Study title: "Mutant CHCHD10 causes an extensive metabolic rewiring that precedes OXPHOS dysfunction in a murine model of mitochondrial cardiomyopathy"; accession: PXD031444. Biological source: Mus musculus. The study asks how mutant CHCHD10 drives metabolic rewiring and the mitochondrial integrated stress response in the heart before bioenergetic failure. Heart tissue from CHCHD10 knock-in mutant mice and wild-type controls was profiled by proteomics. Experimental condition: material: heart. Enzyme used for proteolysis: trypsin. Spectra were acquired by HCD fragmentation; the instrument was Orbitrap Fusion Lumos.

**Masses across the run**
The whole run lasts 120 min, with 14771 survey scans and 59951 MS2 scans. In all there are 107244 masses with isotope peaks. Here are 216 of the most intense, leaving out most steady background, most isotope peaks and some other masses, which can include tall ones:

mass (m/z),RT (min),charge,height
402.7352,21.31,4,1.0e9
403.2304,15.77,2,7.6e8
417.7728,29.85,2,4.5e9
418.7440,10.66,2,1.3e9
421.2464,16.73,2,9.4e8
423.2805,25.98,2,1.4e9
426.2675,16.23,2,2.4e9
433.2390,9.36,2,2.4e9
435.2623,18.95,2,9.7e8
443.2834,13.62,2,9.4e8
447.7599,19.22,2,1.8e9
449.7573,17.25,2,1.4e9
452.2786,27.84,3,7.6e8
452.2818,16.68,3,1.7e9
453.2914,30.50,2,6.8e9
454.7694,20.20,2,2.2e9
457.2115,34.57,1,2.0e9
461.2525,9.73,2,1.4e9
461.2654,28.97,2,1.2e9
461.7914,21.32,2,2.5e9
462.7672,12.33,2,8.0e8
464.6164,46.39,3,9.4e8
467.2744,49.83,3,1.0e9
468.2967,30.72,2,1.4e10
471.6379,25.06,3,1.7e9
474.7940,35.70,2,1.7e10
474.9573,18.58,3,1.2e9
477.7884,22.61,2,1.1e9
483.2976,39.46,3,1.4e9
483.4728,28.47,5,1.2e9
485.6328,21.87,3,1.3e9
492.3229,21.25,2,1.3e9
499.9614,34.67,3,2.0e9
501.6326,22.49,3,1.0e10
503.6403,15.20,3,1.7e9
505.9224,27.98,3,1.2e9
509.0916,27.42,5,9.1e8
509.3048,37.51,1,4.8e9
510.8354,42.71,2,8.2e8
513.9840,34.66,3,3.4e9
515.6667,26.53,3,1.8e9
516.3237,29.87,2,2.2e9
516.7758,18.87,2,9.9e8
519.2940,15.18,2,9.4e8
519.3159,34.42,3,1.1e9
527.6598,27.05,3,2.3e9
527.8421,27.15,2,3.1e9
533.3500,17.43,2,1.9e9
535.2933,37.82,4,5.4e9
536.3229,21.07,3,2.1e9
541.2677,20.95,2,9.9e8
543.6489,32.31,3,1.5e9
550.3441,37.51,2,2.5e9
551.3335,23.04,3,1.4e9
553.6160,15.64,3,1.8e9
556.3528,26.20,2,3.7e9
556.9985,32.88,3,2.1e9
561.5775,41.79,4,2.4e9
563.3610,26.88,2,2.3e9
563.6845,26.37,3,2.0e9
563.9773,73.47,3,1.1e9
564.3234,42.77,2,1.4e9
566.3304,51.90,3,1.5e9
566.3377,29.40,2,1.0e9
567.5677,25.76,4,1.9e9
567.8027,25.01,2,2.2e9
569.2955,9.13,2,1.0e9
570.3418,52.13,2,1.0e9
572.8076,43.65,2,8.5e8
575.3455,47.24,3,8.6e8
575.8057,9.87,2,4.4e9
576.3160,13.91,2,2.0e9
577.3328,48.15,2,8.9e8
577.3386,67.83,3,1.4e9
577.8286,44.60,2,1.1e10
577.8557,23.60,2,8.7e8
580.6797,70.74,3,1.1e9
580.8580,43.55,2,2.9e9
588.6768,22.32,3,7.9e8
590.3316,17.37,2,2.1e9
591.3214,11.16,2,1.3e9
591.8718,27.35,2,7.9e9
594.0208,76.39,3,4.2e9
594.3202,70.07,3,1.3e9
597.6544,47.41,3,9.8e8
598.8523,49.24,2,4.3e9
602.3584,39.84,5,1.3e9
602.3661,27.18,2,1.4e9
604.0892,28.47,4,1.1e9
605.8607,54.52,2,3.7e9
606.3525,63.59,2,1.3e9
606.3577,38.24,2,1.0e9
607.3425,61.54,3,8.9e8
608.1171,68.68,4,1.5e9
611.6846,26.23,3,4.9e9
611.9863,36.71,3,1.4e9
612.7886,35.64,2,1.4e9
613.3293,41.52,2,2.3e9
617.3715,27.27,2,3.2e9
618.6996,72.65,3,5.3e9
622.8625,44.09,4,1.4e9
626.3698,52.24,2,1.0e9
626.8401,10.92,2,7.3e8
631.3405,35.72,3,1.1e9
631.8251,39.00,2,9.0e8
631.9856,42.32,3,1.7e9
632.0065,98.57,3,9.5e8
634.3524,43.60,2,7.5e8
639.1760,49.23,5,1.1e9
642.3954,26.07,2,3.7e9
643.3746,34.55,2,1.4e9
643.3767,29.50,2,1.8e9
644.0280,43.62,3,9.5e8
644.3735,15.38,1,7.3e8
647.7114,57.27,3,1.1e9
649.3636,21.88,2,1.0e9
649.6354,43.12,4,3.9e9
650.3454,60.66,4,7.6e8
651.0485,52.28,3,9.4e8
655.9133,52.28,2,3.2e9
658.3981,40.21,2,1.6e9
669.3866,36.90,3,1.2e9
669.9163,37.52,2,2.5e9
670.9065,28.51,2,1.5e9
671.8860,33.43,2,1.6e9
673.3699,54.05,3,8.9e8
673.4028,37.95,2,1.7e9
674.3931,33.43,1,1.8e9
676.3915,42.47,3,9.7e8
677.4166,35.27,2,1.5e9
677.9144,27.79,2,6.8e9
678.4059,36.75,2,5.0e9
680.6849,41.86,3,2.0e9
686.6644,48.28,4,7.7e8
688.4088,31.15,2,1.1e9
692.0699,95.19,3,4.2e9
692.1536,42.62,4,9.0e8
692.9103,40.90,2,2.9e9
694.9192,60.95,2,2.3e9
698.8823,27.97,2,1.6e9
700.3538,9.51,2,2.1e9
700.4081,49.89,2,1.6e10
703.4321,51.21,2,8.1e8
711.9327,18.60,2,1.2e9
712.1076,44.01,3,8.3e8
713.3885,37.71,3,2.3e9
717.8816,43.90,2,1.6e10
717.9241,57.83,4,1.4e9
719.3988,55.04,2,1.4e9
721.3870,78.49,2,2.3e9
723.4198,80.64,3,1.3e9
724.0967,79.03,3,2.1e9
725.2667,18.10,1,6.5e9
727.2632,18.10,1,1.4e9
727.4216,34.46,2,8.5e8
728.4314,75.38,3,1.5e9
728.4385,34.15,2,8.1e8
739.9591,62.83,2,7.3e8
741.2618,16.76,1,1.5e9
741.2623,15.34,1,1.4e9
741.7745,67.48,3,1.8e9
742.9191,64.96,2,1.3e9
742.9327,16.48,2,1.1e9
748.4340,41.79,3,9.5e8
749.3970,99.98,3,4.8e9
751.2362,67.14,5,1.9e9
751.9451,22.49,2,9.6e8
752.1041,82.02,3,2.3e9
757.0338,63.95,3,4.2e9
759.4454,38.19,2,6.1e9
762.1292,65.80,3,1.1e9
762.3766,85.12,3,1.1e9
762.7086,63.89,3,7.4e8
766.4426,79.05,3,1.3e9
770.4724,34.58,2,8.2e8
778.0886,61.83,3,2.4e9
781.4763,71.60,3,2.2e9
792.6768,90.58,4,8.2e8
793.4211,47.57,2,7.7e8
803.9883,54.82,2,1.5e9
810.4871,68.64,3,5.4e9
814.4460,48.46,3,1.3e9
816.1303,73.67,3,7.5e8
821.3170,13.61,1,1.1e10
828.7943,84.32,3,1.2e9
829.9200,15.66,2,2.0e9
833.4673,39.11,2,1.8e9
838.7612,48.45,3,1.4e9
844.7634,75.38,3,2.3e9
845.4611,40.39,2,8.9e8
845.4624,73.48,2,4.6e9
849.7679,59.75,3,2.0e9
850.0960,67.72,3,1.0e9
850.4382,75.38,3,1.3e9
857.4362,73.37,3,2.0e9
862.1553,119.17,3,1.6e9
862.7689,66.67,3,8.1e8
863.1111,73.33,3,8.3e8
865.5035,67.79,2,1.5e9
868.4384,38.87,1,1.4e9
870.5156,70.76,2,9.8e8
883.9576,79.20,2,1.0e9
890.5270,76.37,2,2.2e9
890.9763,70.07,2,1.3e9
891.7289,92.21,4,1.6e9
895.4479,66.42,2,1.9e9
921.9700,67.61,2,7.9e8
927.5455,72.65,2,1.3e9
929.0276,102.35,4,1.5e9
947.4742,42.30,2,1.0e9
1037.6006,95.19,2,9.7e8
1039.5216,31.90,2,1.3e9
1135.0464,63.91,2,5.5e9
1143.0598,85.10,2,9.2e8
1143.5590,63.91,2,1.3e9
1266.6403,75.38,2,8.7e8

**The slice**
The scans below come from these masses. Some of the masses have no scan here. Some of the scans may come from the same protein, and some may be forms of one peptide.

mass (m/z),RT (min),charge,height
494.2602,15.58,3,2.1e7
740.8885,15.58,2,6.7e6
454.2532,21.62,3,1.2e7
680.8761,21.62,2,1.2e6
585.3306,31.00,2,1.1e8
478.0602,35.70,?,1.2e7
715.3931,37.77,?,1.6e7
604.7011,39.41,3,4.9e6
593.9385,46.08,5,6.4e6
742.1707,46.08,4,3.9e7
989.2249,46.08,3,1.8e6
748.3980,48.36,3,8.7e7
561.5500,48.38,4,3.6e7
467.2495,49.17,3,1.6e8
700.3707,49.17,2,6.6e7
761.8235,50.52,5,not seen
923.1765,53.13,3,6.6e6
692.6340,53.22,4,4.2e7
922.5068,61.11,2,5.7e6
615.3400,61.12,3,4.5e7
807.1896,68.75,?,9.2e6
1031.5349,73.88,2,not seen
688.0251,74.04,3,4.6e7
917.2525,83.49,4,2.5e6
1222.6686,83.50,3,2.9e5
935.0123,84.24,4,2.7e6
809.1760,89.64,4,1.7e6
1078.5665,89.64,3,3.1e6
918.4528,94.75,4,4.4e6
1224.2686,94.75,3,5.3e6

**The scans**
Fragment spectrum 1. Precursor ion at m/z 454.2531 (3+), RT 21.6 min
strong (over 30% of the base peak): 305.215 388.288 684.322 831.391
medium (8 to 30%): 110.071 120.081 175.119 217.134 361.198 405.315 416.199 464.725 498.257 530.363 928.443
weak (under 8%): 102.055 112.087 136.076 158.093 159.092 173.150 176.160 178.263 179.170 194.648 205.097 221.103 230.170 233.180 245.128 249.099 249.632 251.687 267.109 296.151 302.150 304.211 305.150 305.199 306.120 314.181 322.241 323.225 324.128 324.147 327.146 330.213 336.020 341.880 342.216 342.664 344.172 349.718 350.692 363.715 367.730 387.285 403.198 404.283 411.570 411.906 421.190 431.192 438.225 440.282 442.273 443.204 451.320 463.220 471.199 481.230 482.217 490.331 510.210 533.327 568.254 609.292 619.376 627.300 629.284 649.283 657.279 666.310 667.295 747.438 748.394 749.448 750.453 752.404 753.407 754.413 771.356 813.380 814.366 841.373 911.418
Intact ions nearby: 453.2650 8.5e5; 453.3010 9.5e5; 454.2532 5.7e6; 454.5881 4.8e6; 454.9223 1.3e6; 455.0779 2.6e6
Best hit: K(tmtpro)PFGEHWR (98%)
Annotated peaks: 175.119 y1+, 361.198 y2+, 498.257 y3+, 249.632 y3++, 627.300 y4+, 684.322 y5+, 342.664 y5++, 831.391 y6+, 416.199 y6++, 928.443 y7+, 464.725 y7++, 530.363 b2+, 367.730 b4++, 158.093 y1-NH3+, 344.172 y2-NH3+, 481.230 y3-NH3+, 609.292 y4-H2O+, 305.150 y4-H2O++, 666.310 y5-H2O+, 667.295 y5-NH3+, 813.380 y6-H2O+, 814.366 y6-NH3+, 911.418 y7-NH3+, 330.213 b3-H2O++, 405.315 a1+, 205.097 internal FG, 217.134 internal PF-CO, 245.128 internal PF, 249.099 internal EH-H2O, 267.109 internal EH, 296.151 internal HW-CO, 302.150 internal PFG, 306.120 internal GEH-H2O, 324.128 internal GEH, 324.147 internal HW, 431.192 internal PFGE, 471.199 internal FGEH, 510.210 internal GEHW, 568.254 internal PFGEH, 102.055 immonium E, 110.071 immonium H, 112.087 immonium R-NH3, 120.081 immonium F, 159.092 immonium W, 305.215 intact tag

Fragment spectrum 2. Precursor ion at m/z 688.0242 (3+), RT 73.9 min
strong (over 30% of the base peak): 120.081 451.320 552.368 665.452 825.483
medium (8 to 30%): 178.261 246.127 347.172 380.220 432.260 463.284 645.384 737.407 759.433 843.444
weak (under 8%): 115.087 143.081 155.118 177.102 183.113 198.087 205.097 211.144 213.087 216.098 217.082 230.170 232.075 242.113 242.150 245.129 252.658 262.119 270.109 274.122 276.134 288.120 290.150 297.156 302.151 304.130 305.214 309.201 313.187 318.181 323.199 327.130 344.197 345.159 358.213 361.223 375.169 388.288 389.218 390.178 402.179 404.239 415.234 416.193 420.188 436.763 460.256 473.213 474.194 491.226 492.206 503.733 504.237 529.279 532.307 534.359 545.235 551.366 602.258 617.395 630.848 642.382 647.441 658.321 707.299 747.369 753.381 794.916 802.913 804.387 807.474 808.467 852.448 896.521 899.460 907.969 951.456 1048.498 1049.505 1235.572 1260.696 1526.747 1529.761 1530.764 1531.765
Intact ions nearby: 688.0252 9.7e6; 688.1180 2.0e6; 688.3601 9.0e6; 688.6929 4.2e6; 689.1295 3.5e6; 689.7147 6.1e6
Best hit: AAFGLSEAGFNTAC(cam)LTK(tmtpro) (99%)
Annotated peaks: 451.320 y1+, 552.368 y2+, 665.452 y3+, 825.483 y4+, 896.521 y5+, 143.081 b2+, 290.150 b3+, 347.172 b4+, 460.256 b5+, 747.369 b8+, 804.387 b9+, 951.456 b10+, 534.359 y2-H2O+, 647.441 y3-H2O+, 807.474 y4-H2O+, 404.239 y4-H2O++, 529.279 b6-H2O+, 658.321 b7-H2O+, 115.087 a2+, 432.260 a5+, 177.102 internal FG-CO, 198.087 internal NT-H2O, 205.097 internal FG, 216.098 internal NT, 217.082 internal SE, 232.075 internal AC(cam), 246.127 internal C(cam)L-CO, 262.119 internal FN, 270.109 internal SEA-H2O, 274.122 internal C(cam)L, 276.134 internal AFG, 288.120 internal SEA, 318.181 internal FGL, 345.159 internal AC(cam)L, 375.169 internal C(cam)LT, 389.218 internal AFGL, 390.178 internal AGFN, 420.188 internal GFNT, 120.081 immonium F, 305.214 intact tag

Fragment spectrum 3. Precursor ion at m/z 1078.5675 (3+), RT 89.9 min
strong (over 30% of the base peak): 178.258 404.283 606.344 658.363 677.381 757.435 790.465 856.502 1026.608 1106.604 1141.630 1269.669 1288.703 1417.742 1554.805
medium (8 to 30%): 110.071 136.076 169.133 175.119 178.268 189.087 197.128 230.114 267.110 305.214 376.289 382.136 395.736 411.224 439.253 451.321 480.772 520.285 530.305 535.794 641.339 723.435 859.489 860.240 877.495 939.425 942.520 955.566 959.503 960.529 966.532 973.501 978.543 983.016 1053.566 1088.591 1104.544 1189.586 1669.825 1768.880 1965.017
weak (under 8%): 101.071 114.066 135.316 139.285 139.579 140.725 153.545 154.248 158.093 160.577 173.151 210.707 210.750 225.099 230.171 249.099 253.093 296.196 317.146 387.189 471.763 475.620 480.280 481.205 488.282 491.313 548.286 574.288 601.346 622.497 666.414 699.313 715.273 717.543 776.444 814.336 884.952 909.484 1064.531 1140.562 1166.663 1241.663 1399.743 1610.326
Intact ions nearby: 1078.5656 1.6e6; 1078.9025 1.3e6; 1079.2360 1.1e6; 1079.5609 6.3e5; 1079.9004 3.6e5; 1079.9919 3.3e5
Best hit: (tmtpro)-VSDAISTQYPVVDHEFDAVVVGAGGAGLR (99%)
Annotated peaks: 175.119 y1+, 530.305 y6+, 601.346 y7+, 658.363 y8+, 757.435 y9+, 856.502 y10+, 955.566 y11+, 1026.608 y12+, 1141.630 y13+, 1288.703 y14+, 1417.742 y15+, 1554.805 y16+, 1669.825 y17+, 1768.880 y18+, 884.952 y18++, 1965.017 y20+, 983.016 y20++, 404.283 b1+, 491.313 b2+, 606.344 b3+, 677.381 b4+, 790.465 b5+, 877.495 b6+, 978.543 b7+, 1106.604 b8+, 1269.669 b9+, 973.501 b15++, 1104.544 b17++, 1189.586 b19++, 158.093 y1-NH3+, 641.339 y8-NH3+, 1399.743 y15-H2O+, 859.489 b6-H2O+, 960.529 b7-H2O+, 1088.591 b8-H2O+, 376.289 a1+, 1241.663 a9+, 169.133 internal PV-CO, 189.087 internal ST, 197.128 internal PV, 225.099 internal DH-CO, 230.114 internal TQ, 249.099 internal HE-H2O, 253.093 internal DH, 267.110 internal HE, 296.196 internal PVV, 317.146 internal STQ, 382.136 internal DHE, 387.189 internal SDAI, 411.224 internal PVVD, 481.205 internal VDHE, 548.286 internal PVVDH, 101.071 immonium Q, 110.071 immonium H, 136.076 immonium Y, 305.214 intact tag

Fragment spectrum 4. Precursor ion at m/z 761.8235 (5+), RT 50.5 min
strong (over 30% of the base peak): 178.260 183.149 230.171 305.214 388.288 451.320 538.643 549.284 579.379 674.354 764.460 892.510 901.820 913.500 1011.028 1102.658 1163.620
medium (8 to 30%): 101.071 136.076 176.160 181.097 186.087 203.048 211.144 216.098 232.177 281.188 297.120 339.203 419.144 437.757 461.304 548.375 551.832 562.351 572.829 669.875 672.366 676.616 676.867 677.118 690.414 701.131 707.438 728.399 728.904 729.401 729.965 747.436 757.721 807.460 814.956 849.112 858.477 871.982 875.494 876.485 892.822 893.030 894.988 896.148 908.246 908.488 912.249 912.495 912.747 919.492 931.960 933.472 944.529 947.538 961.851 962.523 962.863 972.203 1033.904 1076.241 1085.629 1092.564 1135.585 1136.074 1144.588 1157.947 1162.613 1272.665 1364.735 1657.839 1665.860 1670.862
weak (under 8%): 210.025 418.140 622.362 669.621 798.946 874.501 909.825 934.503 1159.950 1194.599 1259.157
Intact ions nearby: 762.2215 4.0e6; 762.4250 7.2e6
Best hit: (tmtpro)-EDYK(tmtpro)VRVDEYDYSK(tmtpro)PIQGQQK(tmtpro) (99%)
Annotated peaks: 451.320 y1+, 579.379 y2+, 707.438 y3+, 764.460 y4+, 892.510 y5+, 1102.658 y7+, 551.832 y7++, 893.030 y10++, 549.284 b2+, 572.829 b4++, 622.362 b5++, 807.460 b8++, 538.643 b8+++, 871.982 b9++, 1011.028 b11++, 674.354 b11+++, 1092.564 b12++, 1136.074 b13++, 757.721 b13+++, 901.820 b14+++, 1076.241 b19+++, 562.351 y2-NH3+, 690.414 y3-NH3+, 747.436 y4-NH3+, 875.494 y5-NH3+, 1085.629 y7-NH3+, 798.946 b8-NH3++, 183.149 internal PI-CO, 186.087 internal QG, 211.144 internal PI, 339.203 internal PIQ, 101.071 immonium Q, 136.076 immonium Y, 305.214 intact tag

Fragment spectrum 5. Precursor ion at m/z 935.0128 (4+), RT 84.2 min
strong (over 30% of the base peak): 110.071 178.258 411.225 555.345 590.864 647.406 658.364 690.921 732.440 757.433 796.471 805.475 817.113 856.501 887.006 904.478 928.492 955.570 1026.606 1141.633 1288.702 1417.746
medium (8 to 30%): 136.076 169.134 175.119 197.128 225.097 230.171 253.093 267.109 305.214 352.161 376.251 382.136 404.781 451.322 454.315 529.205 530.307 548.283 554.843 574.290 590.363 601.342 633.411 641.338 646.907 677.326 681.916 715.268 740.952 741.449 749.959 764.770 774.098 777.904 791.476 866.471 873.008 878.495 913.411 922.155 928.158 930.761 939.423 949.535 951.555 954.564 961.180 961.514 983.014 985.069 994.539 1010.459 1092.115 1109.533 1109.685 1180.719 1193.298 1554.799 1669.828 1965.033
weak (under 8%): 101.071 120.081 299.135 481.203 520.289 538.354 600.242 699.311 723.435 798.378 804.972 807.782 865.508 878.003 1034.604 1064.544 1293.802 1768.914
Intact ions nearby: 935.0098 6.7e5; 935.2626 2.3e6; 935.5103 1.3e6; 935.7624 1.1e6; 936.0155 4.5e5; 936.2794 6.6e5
Relative to scan 3, the neutral mass is about 503.34 Da heavier. Shared peaks include scan 3's y13+, y14+, y15+, y16+, y17+, y18+, y20+ and y20++. Moved by the same mass: that scan's b3+ to 1109.685 (b5+ here), b4+ to 1180.719 (b6+ here), b5+ to 1293.802 (b7+ here).
Best hit: (tmtpro)-AK(tmtpro)VSDAISTQYPVVDHEFDAVVVGAGGAGLR (99%)
Annotated peaks: 175.119 y1+, 530.307 y6+, 601.342 y7+, 658.364 y8+, 757.433 y9+, 856.501 y10+, 955.570 y11+, 1026.606 y12+, 1141.633 y13+, 1288.702 y14+, 1417.746 y15+, 1554.799 y16+, 777.904 y16++, 1669.828 y17+, 1768.914 y18+, 1965.033 y20+, 983.014 y20++, 1064.544 y21++, 376.251 b1+, 404.781 b2++, 454.315 b3++, 1109.685 b5+, 555.345 b5++, 1180.719 b6+, 590.864 b6++, 1293.802 b7+, 647.406 b7++, 690.921 b8++, 741.449 b9++, 805.475 b10++, 887.006 b11++, 985.069 b13++, 1034.604 b14++, 1092.115 b15++, 774.098 b16+++, 817.113 b17+++, 904.478 b19+++, 928.158 b20+++, 961.180 b21+++, 641.338 y8-NH3+, 681.916 b8-H2O++, 732.440 b9-H2O++, 796.471 b10-H2O++, 878.003 b11-H2O++, 878.495 b11-NH3++, 930.761 prec-NH3++++, 169.134 internal PV-CO, 197.128 internal PV, 225.097 internal DH-CO, 253.093 internal DH, 267.109 internal HE, 352.161 internal VDH, 382.136 internal DHE, 411.225 internal PVVD, 481.203 internal VDHE, 529.205 internal DHEF, 548.283 internal PVVDH, 677.326 internal PVVDHE, 101.071 immonium Q, 110.071 immonium H, 120.081 immonium F, 136.076 immonium Y, 305.214 intact tag, 928.492 b20+++ M+1, 961.514 b21+++ M+1

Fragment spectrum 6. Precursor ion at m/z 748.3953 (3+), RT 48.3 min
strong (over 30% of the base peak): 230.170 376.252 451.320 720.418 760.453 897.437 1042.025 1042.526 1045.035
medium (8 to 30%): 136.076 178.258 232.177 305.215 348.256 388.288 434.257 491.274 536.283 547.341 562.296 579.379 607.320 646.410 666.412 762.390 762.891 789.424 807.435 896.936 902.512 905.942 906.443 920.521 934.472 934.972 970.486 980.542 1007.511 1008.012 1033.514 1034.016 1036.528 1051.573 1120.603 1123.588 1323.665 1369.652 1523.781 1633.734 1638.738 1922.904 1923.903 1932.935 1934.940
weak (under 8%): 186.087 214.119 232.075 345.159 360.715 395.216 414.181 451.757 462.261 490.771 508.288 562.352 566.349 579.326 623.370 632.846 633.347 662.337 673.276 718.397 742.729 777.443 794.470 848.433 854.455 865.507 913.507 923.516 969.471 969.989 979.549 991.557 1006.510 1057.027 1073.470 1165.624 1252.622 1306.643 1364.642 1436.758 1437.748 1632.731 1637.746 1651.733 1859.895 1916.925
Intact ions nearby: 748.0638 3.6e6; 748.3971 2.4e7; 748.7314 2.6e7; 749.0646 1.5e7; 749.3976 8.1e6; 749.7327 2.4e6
Best hit: (tmtpro)-AC(cam)ALSIAESC(cam)RPGDK(tmtpro) (99%)
Annotated peaks: 451.320 y1+, 566.349 y2+, 623.370 y3+, 720.418 y4+, 360.715 y4++, 1123.588 y7+, 562.296 y7++, 1252.622 y8+, 1323.665 y9+, 662.337 y9++, 1436.758 y10+, 854.455 y13++, 934.472 y14++, 376.252 b1+, 536.283 b2+, 607.320 b3+, 807.435 b5+, 920.521 b6+, 991.557 b7+, 1120.603 b8+, 762.390 b11++, 896.936 b14++, 1306.643 y9-NH3+, 789.424 b5-H2O+, 902.512 b6-H2O+, 348.256 a1+, 508.288 a2+, 579.326 a3+, 742.729 prec-NH3+++, 345.159 internal C(cam)AL, 305.215 intact tag, 762.891 b11++ M+1, 897.437 b14++ M+1, 934.972 y14++ M+1
Probable second peptide in the scan: (tmtpro)-ELVNYGANVNAQSQK(tmtpro) [z=3] - 547.341 b2+, 579.379 y2+, 646.410 b3+, 666.412 y3+, 760.453 b4+, 794.470 y4+, 865.507 y5+, 923.516 b5+, 979.549 y6+, 980.542 b6+, 1051.573 b7+, 1165.624 b8+

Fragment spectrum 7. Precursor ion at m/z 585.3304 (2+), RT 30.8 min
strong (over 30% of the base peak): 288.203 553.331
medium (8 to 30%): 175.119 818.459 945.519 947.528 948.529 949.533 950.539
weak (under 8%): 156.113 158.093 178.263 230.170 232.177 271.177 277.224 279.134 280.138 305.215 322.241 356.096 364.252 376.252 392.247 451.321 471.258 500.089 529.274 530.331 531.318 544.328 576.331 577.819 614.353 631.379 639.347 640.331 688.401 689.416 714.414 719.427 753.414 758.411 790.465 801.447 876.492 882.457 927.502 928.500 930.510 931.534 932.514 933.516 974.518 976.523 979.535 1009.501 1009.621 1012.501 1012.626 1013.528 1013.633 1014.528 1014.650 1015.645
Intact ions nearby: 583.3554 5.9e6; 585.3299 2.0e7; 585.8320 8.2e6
Best hit: (tmtpro)-SM(ox)TLEIR (99%)
Annotated peaks: 175.119 y1+, 288.203 y2+, 530.331 y4+, 631.379 y5+, 392.247 b1+, 640.331 b3+, 753.414 b4+, 882.457 b5+, 158.093 y1-NH3+, 271.177 y2-NH3+, 614.353 y5-NH3+, 714.414 y6-CH4SO+, 689.416 b4-CH4SO+, 818.459 b5-CH4SO+, 364.252 a1+, 553.331 prec-CH4SO++, 576.331 prec-H2O++, 305.215 intact tag

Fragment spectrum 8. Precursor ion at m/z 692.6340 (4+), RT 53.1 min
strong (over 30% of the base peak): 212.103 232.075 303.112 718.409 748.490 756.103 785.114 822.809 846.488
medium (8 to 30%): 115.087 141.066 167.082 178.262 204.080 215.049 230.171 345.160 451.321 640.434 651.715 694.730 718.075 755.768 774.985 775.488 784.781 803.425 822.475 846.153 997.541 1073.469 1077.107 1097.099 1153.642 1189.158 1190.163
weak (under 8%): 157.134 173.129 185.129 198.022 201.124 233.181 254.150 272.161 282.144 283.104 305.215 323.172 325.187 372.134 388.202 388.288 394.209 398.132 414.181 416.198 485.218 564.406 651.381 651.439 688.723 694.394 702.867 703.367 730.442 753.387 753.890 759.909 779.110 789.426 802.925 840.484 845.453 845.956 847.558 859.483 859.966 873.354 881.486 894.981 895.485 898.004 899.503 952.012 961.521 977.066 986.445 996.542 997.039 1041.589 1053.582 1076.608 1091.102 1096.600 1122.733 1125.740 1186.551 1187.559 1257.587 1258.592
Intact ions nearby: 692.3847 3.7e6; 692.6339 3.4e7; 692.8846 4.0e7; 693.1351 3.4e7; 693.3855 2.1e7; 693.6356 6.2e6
Best hit: AC(cam)ALSIAESC(cam)RPGDK(tmtpro)VPSIK(tmtpro) (99%)
Annotated peaks: 451.321 y1+, 564.406 y2+, 651.439 y3+, 748.490 y4+, 847.558 y5+, 640.434 y6++, 774.985 y9++, 651.381 y12+++, 694.394 y13+++, 1076.608 y14++, 718.075 y14+++, 755.768 y15+++, 784.781 y16+++, 822.475 y17+++, 846.153 y18+++, 899.503 y19+++, 232.075 b2+, 303.112 b3+, 416.198 b4+, 485.218 b5-H2O+, 204.080 a2+, 388.202 a4+, 254.150 internal ALS-H2O, 272.161 internal ALS, 345.160 internal C(cam)AL, 305.215 intact tag, 694.730 y13+++ M+1, 775.488 y9++ M+1, 1077.107 y14++ M+1

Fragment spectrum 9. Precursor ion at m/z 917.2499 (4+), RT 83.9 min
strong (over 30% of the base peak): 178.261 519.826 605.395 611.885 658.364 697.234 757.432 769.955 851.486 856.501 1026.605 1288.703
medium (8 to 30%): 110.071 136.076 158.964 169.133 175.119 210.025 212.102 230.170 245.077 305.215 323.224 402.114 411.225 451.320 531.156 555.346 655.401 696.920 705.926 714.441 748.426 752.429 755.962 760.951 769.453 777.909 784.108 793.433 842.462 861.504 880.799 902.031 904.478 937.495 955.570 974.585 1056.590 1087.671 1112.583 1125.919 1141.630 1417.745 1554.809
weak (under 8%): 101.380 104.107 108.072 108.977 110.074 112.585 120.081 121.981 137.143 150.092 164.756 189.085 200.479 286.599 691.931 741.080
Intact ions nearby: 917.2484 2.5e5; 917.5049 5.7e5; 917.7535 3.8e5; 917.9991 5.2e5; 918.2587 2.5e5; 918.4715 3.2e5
Compared with scan 5, this peptide measures about 71.05 Da lighter. Shared peaks include that scan's y10+, y11+, y12+, y13+, y14+, y15+, y16+ and y16++. Moved by the same mass, divided by the ion's charge: scan 5's b5++ to 519.826 (b4++ here), b6++ to 555.346 (b5++ here), b7++ to 611.885 (b6++ here), b8++ to 655.401 (b7++ here), b9++ to 705.926 (b8++ here).
Best hit: (tmtpro)-K(tmtpro)VSDAISTQYPVVDHEFDAVVVGAGGAGLR (99%)
Annotated peaks: 175.119 y1+, 658.364 y8+, 757.432 y9+, 856.501 y10+, 955.570 y11+, 1026.605 y12+, 1141.630 y13+, 1288.703 y14+, 1417.745 y15+, 1554.809 y16+, 777.909 y16++, 519.826 b4++, 555.346 b5++, 611.885 b6++, 655.401 b7++, 705.926 b8++, 769.955 b9++, 851.486 b10++, 1056.590 b14++, 793.433 b16+++, 842.462 b17+++, 880.799 b18+++, 904.478 b19+++, 937.495 b20+++, 696.920 b8-H2O++, 760.951 b9-H2O++, 189.085 internal ST, 411.225 internal PVVD, 110.071 immonium H, 120.081 immonium F, 136.076 immonium Y, 305.215 intact tag

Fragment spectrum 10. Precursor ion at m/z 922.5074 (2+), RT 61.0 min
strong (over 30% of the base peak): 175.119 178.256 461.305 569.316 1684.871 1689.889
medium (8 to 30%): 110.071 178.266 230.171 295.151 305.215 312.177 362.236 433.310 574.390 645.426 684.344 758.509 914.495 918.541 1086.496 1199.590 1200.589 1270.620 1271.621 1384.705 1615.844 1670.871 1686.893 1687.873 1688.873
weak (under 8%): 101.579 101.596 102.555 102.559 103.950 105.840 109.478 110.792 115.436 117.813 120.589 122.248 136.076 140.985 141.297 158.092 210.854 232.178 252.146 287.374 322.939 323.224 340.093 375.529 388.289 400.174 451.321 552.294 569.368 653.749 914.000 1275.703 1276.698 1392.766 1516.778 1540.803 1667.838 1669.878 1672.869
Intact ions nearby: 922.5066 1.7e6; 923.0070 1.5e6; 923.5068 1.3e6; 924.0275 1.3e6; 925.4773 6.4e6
Best hit: (tmtpro)-GVIALC(cam)IEDGSIHR (99%)
Annotated peaks: 175.119 y1+, 312.177 y2+, 569.316 y5+, 684.344 y6+, 1086.496 y9+, 1199.590 y10+, 1270.620 y11+, 362.236 b1+, 461.305 b2+, 574.390 b3+, 645.426 b4+, 758.509 b5+, 918.541 b6+, 1275.703 b9+, 1669.878 b13+, 158.092 y1-NH3+, 295.151 y2-NH3+, 552.294 y5-NH3+, 433.310 a2+, 914.000 prec-NH3++, 110.071 immonium H, 305.215 intact tag, 914.495 prec-NH3++ M+1, 1200.589 y10+ M+1, 1276.698 b9+ M+1, 1670.871 b13+ M+1

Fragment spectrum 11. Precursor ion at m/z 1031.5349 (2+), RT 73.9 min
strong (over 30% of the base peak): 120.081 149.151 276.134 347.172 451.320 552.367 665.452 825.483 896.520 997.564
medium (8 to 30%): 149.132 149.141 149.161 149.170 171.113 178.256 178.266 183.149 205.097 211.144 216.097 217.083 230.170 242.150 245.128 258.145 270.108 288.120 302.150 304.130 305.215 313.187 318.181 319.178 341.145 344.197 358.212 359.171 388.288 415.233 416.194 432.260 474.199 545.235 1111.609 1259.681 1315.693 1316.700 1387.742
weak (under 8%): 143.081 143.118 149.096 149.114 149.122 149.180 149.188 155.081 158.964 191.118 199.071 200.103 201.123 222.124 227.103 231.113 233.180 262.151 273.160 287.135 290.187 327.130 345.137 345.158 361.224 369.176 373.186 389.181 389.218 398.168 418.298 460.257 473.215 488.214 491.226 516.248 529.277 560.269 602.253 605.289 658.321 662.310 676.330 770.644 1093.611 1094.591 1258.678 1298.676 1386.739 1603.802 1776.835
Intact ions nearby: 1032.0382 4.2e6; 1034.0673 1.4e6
The same neutral mass as scan 2, in a different charge state and at about the same time. Shared peaks include scan 2's b2+, b4+, b5+, y1+, y2+, y3+, y4+ and y5+.
Best hit: AAFGLSEAGFNTAC(cam)LTK(tmtpro) (99%)
Annotated peaks: 451.320 y1+, 552.367 y2+, 665.452 y3+, 825.483 y4+, 896.520 y5+, 997.564 y6+, 1111.609 y7+, 1258.678 y8+, 1315.693 y9+, 1386.739 y10+, 143.081 b2+, 347.172 b4+, 460.257 b5+, 676.330 b7+, 1094.591 y7-NH3+, 1298.676 y9-NH3+, 529.277 b6-H2O+, 658.321 b7-H2O+, 319.178 a4+, 432.260 a5+, 143.118 internal GL-CO, 171.113 internal GL, 199.071 internal SE-H2O, 201.123 internal LS, 205.097 internal FG, 216.097 internal NT, 217.083 internal SE, 258.145 internal GLS, 270.108 internal SEA-H2O, 276.134 internal AFG, 287.135 internal NTA, 288.120 internal SEA, 318.181 internal FGL, 345.158 internal AC(cam)L, 389.218 internal AFGL, 120.081 immonium F, 305.215 intact tag, 1316.700 y9+ M+1

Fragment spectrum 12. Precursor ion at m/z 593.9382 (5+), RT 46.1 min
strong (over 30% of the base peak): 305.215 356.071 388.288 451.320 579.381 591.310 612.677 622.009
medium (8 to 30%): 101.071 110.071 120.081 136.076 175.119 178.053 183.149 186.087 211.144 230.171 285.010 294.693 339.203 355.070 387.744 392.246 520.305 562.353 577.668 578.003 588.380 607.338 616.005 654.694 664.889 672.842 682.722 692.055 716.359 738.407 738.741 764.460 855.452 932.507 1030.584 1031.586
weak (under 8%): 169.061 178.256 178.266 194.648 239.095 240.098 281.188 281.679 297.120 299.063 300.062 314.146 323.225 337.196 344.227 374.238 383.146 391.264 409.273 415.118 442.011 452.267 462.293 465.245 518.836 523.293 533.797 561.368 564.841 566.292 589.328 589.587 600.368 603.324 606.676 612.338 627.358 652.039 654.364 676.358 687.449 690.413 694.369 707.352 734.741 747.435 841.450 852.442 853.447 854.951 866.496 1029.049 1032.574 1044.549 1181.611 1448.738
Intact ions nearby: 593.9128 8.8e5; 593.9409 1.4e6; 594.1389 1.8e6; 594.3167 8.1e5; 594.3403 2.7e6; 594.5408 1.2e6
Against scan 4, this peptide measures about 839.43 Da lighter. Recurring here: scan 4's y1+, y2+ and y4+. Moved by the same mass, divided by the ion's charge: that scan's b8++ to 387.744 (b4++ here), b9++ to 452.267 (b5++ here), b11++ to 591.310 (b7++ here), b12++ to 672.842 (b8++ here), b13++ to 716.359 (b9++ here).
Best hit: (tmtpro)-VRVDEYDYSK(tmtpro)PIQGQQK(tmtpro) (99%)
Annotated peaks: 451.320 y1+, 579.381 y2+, 764.460 y4+, 387.744 b4++, 452.267 b5++, 533.797 b6++, 1181.611 b7+, 591.310 b7++, 672.842 b8++, 716.359 b9++, 932.507 b10++, 622.009 b10+++, 654.364 b11+++, 692.055 b12+++, 734.741 b13+++, 561.368 y2-H2O+, 562.353 y2-NH3+, 281.679 y2-NH3++, 690.413 y3-NH3+, 747.435 y4-NH3+, 707.352 b9-H2O++, 314.146 internal QGQ, 339.203 internal PIQ, 101.071 immonium Q, 136.076 immonium Y, 305.215 intact tag, 654.694 b11+++ M+1

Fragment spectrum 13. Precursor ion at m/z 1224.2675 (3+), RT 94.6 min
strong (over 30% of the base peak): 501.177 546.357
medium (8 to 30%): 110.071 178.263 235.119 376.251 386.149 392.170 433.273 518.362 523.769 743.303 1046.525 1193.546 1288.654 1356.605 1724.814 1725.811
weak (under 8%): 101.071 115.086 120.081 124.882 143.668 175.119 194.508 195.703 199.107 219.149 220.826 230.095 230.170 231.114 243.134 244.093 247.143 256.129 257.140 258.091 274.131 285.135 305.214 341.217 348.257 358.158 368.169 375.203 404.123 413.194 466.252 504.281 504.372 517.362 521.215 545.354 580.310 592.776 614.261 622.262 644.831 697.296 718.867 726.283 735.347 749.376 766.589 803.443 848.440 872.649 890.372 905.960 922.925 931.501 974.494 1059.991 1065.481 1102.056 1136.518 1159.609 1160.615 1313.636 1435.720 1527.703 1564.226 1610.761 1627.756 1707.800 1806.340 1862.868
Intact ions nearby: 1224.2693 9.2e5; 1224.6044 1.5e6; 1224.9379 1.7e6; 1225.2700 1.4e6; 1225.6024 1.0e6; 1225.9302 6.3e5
Best hit: (tmtpro)-AGLPC(cam)QDLEFVQFHPTGIYGAGC(cam)LITEGC(cam)R (99%)
Annotated peaks: 175.119 y1+, 392.170 y3+, 521.215 y4+, 622.262 y5+, 735.347 y6+, 1065.481 y9+, 1136.518 y10+, 1193.546 y11+, 1356.605 y12+, 1627.756 y15+, 1724.814 y16+, 376.251 b1+, 433.273 b2+, 546.357 b3+, 803.443 b5+, 931.501 b6+, 1046.525 b7+, 1159.609 b8+, 1288.654 b9+, 1435.720 b10+, 1707.800 y16-NH3+, 922.925 y17-NH3++, 1059.991 y19-H2O++, 348.257 a1+, 518.362 a3+, 199.107 internal PT, 219.149 internal FV-CO, 230.095 internal PC(cam)-CO, 235.119 internal HP, 243.134 internal LE, 244.093 internal QD, 247.143 internal FV, 256.129 internal PTG, 257.140 internal FH-CO, 258.091 internal PC(cam), 285.135 internal FH, 375.203 internal FVQ, 386.149 internal PC(cam)Q, 404.123 internal C(cam)QD, 413.194 internal QFH, 501.177 internal PC(cam)QD, 614.261 internal PC(cam)QDL, 743.303 internal PC(cam)QDLE, 101.071 immonium Q, 110.071 immonium H, 120.081 immonium F, 305.214 intact tag, 1160.615 b8+ M+1, 1725.811 y16+ M+1

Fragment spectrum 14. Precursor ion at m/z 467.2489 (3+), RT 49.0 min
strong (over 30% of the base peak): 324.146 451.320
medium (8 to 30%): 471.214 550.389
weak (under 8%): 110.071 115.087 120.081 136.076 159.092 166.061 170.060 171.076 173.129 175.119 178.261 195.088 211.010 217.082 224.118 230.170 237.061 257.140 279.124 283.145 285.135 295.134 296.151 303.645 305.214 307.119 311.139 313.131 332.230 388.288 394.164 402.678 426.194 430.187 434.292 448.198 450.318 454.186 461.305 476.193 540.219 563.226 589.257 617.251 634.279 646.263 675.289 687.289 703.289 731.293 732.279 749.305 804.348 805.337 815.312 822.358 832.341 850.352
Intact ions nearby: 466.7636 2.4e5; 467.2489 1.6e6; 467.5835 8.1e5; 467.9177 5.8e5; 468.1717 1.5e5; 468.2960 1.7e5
Best hit: WHFYDTVK(tmtpro) (99%)
Annotated peaks: 451.320 y1+, 550.389 y2+, 324.146 b2+, 471.214 b3+, 634.279 b4+, 749.305 b5+, 850.352 b6+, 434.292 y1-NH3+, 731.293 b5-H2O+, 832.341 b6-H2O+, 296.151 a2+, 822.358 a6+, 217.082 internal DT, 257.140 internal HF-CO, 283.145 internal FY-CO, 285.135 internal HF, 311.139 internal FY, 448.198 internal HFY, 563.226 internal HFYD, 110.071 immonium H, 120.081 immonium F, 136.076 immonium Y, 159.092 immonium W, 305.214 intact tag

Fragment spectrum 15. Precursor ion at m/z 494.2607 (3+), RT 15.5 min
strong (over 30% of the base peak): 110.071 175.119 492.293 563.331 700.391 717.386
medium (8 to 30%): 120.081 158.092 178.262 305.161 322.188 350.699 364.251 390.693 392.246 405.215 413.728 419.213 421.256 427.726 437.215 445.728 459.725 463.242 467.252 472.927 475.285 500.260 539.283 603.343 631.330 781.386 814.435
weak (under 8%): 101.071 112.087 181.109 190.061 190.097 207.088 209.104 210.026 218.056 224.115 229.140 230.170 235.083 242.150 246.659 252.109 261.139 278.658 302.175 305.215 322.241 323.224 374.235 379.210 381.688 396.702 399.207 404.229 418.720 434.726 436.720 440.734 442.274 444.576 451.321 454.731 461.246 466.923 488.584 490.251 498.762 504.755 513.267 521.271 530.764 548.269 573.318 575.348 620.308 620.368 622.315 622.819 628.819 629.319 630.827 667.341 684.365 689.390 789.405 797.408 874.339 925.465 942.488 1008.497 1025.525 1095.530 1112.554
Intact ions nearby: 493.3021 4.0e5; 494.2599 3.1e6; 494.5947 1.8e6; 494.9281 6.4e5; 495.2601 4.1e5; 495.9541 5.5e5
Best hit: (tmtpro)-SM(ox)QNHAAVFR (99%)
Annotated peaks: 175.119 y1+, 322.188 y2+, 421.256 y3+, 492.293 y4+, 563.331 y5+, 700.391 y6+, 350.699 y6++, 814.435 y7+, 942.488 y8+, 392.246 b1+, 539.283 b2+, 667.341 b3+, 781.386 b4+, 459.725 b5++, 530.764 b7++, 158.092 y1-NH3+, 305.161 y2-NH3+, 404.229 y3-NH3+, 797.408 y7-NH3+, 399.207 y7-NH3++, 925.465 y8-NH3+, 1025.525 y9-CH4SO+, 475.285 b2-CH4SO+, 521.271 b2-H2O+, 603.343 b3-CH4SO+, 717.386 b4-CH4SO+, 364.251 a1+, 472.927 prec-CH4SO+++, 488.584 prec-NH3+++, 181.109 internal HA-CO, 209.104 internal HA, 224.115 internal NH-CO, 242.150 internal AAV, 252.109 internal NH, 379.210 internal HAAV, 101.071 immonium Q, 110.071 immonium H, 112.087 immonium R-NH3, 120.081 immonium F, 305.215 intact tag

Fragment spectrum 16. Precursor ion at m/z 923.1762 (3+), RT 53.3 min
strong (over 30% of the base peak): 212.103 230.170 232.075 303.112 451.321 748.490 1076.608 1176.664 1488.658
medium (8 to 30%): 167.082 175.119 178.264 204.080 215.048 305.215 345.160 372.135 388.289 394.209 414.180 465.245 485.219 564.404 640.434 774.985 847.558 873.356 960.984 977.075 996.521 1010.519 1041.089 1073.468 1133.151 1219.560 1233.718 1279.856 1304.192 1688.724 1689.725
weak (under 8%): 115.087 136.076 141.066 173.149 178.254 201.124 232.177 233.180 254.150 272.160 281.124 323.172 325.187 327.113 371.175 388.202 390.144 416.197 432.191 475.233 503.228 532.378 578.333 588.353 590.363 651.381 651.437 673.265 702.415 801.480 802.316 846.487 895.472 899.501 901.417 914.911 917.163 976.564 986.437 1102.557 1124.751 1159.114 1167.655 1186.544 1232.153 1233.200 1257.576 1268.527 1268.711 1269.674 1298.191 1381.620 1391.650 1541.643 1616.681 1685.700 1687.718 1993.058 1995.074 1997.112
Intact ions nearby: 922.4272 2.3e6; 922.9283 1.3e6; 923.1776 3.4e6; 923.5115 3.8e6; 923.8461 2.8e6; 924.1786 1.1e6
The same neutral mass as scan 8, at another charge and at about the same time. Shared peaks include that scan's y2+, y3+, y4+, y5+, y6++, y9++, y14++ and y19+++.
Best hit: AC(cam)ALSIAESC(cam)RPGDK(tmtpro)VPSIK(tmtpro) (99%)
Annotated peaks: 451.321 y1+, 564.404 y2+, 651.437 y3+, 748.490 y4+, 847.558 y5+, 1279.856 y6+, 640.434 y6++, 774.985 y9++, 976.564 y12++, 1041.089 y13++, 1076.608 y14++, 1133.151 y15++, 1176.664 y16++, 1233.200 y17++, 899.501 y19+++, 232.075 b2+, 303.112 b3+, 416.197 b4+, 503.228 b5+, 1219.560 b11+, 1488.658 b14+, 960.984 b15++, 1010.519 b16++, 1102.557 b18++, 1167.655 y16-H2O++, 485.219 b5-H2O+, 204.080 a2+, 388.202 a4+, 475.233 a5+, 201.124 internal LS, 254.150 internal ALS-H2O, 272.160 internal ALS, 345.160 internal C(cam)AL, 432.191 internal C(cam)ALS, 532.378 internal K(tmtpro)V, 702.415 internal PGDK(tmtpro), 801.480 internal PGDK(tmtpro)V, 305.215 intact tag

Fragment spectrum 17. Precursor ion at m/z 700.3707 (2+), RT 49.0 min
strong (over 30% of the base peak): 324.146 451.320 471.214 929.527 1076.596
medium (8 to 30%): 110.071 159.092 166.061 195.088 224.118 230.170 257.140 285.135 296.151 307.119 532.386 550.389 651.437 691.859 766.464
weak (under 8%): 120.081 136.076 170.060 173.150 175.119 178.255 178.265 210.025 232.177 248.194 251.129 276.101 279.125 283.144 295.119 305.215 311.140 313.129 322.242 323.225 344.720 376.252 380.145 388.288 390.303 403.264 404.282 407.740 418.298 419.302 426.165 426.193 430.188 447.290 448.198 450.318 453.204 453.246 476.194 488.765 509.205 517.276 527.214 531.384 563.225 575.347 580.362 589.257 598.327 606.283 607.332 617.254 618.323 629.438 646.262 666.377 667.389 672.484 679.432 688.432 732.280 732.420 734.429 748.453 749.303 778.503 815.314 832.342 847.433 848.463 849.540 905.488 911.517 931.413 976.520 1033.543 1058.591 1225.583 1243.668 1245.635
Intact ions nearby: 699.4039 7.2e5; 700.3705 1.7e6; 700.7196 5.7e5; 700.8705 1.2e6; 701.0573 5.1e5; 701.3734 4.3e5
Same neutral mass as scan 14, at another charge and at about the same time. Recurring here: scan 14's b2+, b3+, b5+, y1+ and y2+.
Best hit: WHFYDTVK(tmtpro) (99%)
Annotated peaks: 451.320 y1+, 550.389 y2+, 651.437 y3+, 766.464 y4+, 929.527 y5+, 1076.596 y6+, 607.332 y7++, 324.146 b2+, 471.214 b3+, 749.303 b5+, 748.453 y4-H2O+, 911.517 y5-H2O+, 1058.591 y6-H2O+, 598.327 y7-H2O++, 453.204 b3-H2O+, 832.342 b6-H2O+, 931.413 b7-H2O+, 296.151 a2+, 691.859 prec-NH3++, 257.140 internal HF-CO, 283.144 internal FY-CO, 285.135 internal HF, 311.140 internal FY, 380.145 internal YDT, 426.165 internal FYD, 448.198 internal HFY, 527.214 internal FYDT, 563.225 internal HFYD, 110.071 immonium H, 120.081 immonium F, 136.076 immonium Y, 159.092 immonium W, 305.215 intact tag

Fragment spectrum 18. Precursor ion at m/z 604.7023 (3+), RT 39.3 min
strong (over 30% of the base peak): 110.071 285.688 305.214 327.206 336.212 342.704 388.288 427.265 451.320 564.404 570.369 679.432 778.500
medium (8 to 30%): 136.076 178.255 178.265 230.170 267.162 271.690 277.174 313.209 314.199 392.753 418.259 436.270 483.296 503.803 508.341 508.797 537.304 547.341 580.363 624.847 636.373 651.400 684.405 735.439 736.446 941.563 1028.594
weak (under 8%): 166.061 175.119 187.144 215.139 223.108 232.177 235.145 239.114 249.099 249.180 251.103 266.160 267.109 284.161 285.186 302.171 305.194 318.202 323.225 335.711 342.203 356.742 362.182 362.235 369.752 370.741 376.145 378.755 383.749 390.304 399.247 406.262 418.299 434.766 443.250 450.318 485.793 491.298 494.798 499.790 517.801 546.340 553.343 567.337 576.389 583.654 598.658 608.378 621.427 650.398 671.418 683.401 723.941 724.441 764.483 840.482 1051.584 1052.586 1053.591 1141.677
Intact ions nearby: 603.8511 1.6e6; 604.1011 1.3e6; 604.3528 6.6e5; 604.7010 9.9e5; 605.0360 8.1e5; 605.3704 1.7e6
Best hit: (tmtpro)-KHTLSYVDIK(tmtpro) (85%) or K(tmtpro)HTLSYVDIK(tmtpro) (10%)
The peaks do not settle the modification site.
Annotated peaks (best match): 451.320 y1+, 564.404 y2+, 679.432 y3+, 778.500 y4+, 941.563 y5+, 1028.594 y6+, 1141.677 y7+, 570.369 b2+, 285.688 b2++, 671.418 b3+, 336.212 b3++, 392.753 b4++, 436.270 b5++, 517.801 b6++, 567.337 b7++, 624.847 b8++, 553.343 b2-NH3+, 277.174 b2-NH3++, 327.206 b3-H2O++, 383.749 b4-H2O++, 427.265 b5-H2O++, 508.797 b6-H2O++, 187.144 internal TL-CO, 215.139 internal TL, 223.108 internal SY-CO, 239.114 internal HT, 251.103 internal SY, 284.161 internal TLS-H2O, 302.171 internal TLS, 110.071 immonium H, 136.076 immonium Y, 305.214 intact tag

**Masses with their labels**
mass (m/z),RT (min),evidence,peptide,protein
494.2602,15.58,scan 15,(tmtpro)-SM(ox)QNHAAVFR,Sdha
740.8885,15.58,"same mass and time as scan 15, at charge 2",(tmtpro)-SM(ox)QNHAAVFR,Sdha
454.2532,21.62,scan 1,K(tmtpro)PFGEHWR,Sdha
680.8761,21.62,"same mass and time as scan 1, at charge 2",K(tmtpro)PFGEHWR,Sdha
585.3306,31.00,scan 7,(tmtpro)-SM(ox)TLEIR,Sdha
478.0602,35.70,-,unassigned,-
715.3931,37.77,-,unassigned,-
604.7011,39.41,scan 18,(tmtpro)-KHTLSYVDIK(tmtpro) (site uncertain),Sdha
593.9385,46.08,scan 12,(tmtpro)-VRVDEYDYSK(tmtpro)PIQGQQK(tmtpro),Sdha
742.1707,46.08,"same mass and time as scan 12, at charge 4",(tmtpro)-VRVDEYDYSK(tmtpro)PIQGQQK(tmtpro),Sdha
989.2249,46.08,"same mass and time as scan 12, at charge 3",(tmtpro)-VRVDEYDYSK(tmtpro)PIQGQQK(tmtpro),Sdha
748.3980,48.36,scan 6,(tmtpro)-AC(cam)ALSIAESC(cam)RPGDK(tmtpro),Sdha
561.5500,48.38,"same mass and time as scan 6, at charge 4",(tmtpro)-AC(cam)ALSIAESC(cam)RPGDK(tmtpro),Sdha
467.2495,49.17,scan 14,WHFYDTVK(tmtpro),Sdha
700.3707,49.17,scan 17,WHFYDTVK(tmtpro),Sdha
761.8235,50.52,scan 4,(tmtpro)-EDYK(tmtpro)VRVDEYDYSK(tmtpro)PIQGQQK(tmtpro),Sdha
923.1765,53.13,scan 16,AC(cam)ALSIAESC(cam)RPGDK(tmtpro)VPSIK(tmtpro),Sdha
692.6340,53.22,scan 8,AC(cam)ALSIAESC(cam)RPGDK(tmtpro)VPSIK(tmtpro),Sdha
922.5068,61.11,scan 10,(tmtpro)-GVIALC(cam)IEDGSIHR,Sdha
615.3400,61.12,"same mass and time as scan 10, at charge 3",(tmtpro)-GVIALC(cam)IEDGSIHR,Sdha
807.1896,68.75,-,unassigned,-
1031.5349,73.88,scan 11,AAFGLSEAGFNTAC(cam)LTK(tmtpro),Sdha
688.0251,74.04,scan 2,AAFGLSEAGFNTAC(cam)LTK(tmtpro),Sdha
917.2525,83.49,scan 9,(tmtpro)-K(tmtpro)VSDAISTQYPVVDHEFDAVVVGAGGAGLR,Sdha
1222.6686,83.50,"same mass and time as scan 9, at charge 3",(tmtpro)-K(tmtpro)VSDAISTQYPVVDHEFDAVVVGAGGAGLR,Sdha
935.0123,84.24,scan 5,(tmtpro)-AK(tmtpro)VSDAISTQYPVVDHEFDAVVVGAGGAGLR,Sdha
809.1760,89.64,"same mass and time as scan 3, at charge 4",(tmtpro)-VSDAISTQYPVVDHEFDAVVVGAGGAGLR,Sdha
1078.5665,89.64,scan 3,(tmtpro)-VSDAISTQYPVVDHEFDAVVVGAGGAGLR,Sdha
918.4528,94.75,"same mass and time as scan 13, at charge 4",(tmtpro)-AGLPC(cam)QDLEFVQFHPTGIYGAGC(cam)LITEGC(cam)R,Sdha
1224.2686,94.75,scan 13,(tmtpro)-AGLPC(cam)QDLEFVQFHPTGIYGAGC(cam)LITEGC(cam)R,Sdha

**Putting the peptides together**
- Scans 1, 2, 3, 4, 5, 6, 7, 8, 9, 10, 11, 12, 13, 14, 15, 16, 17 and 18: 15 peptides of Succinate dehydrogenase [ubiquinone] flavoprotein subunit, mitochondrial (Sdha, Q8K2B3). These scans cover residues 45-92, 121-128, 233-246, 283-312, 346-352, 466-485, 518-527 and 595-633 of its 664 residues.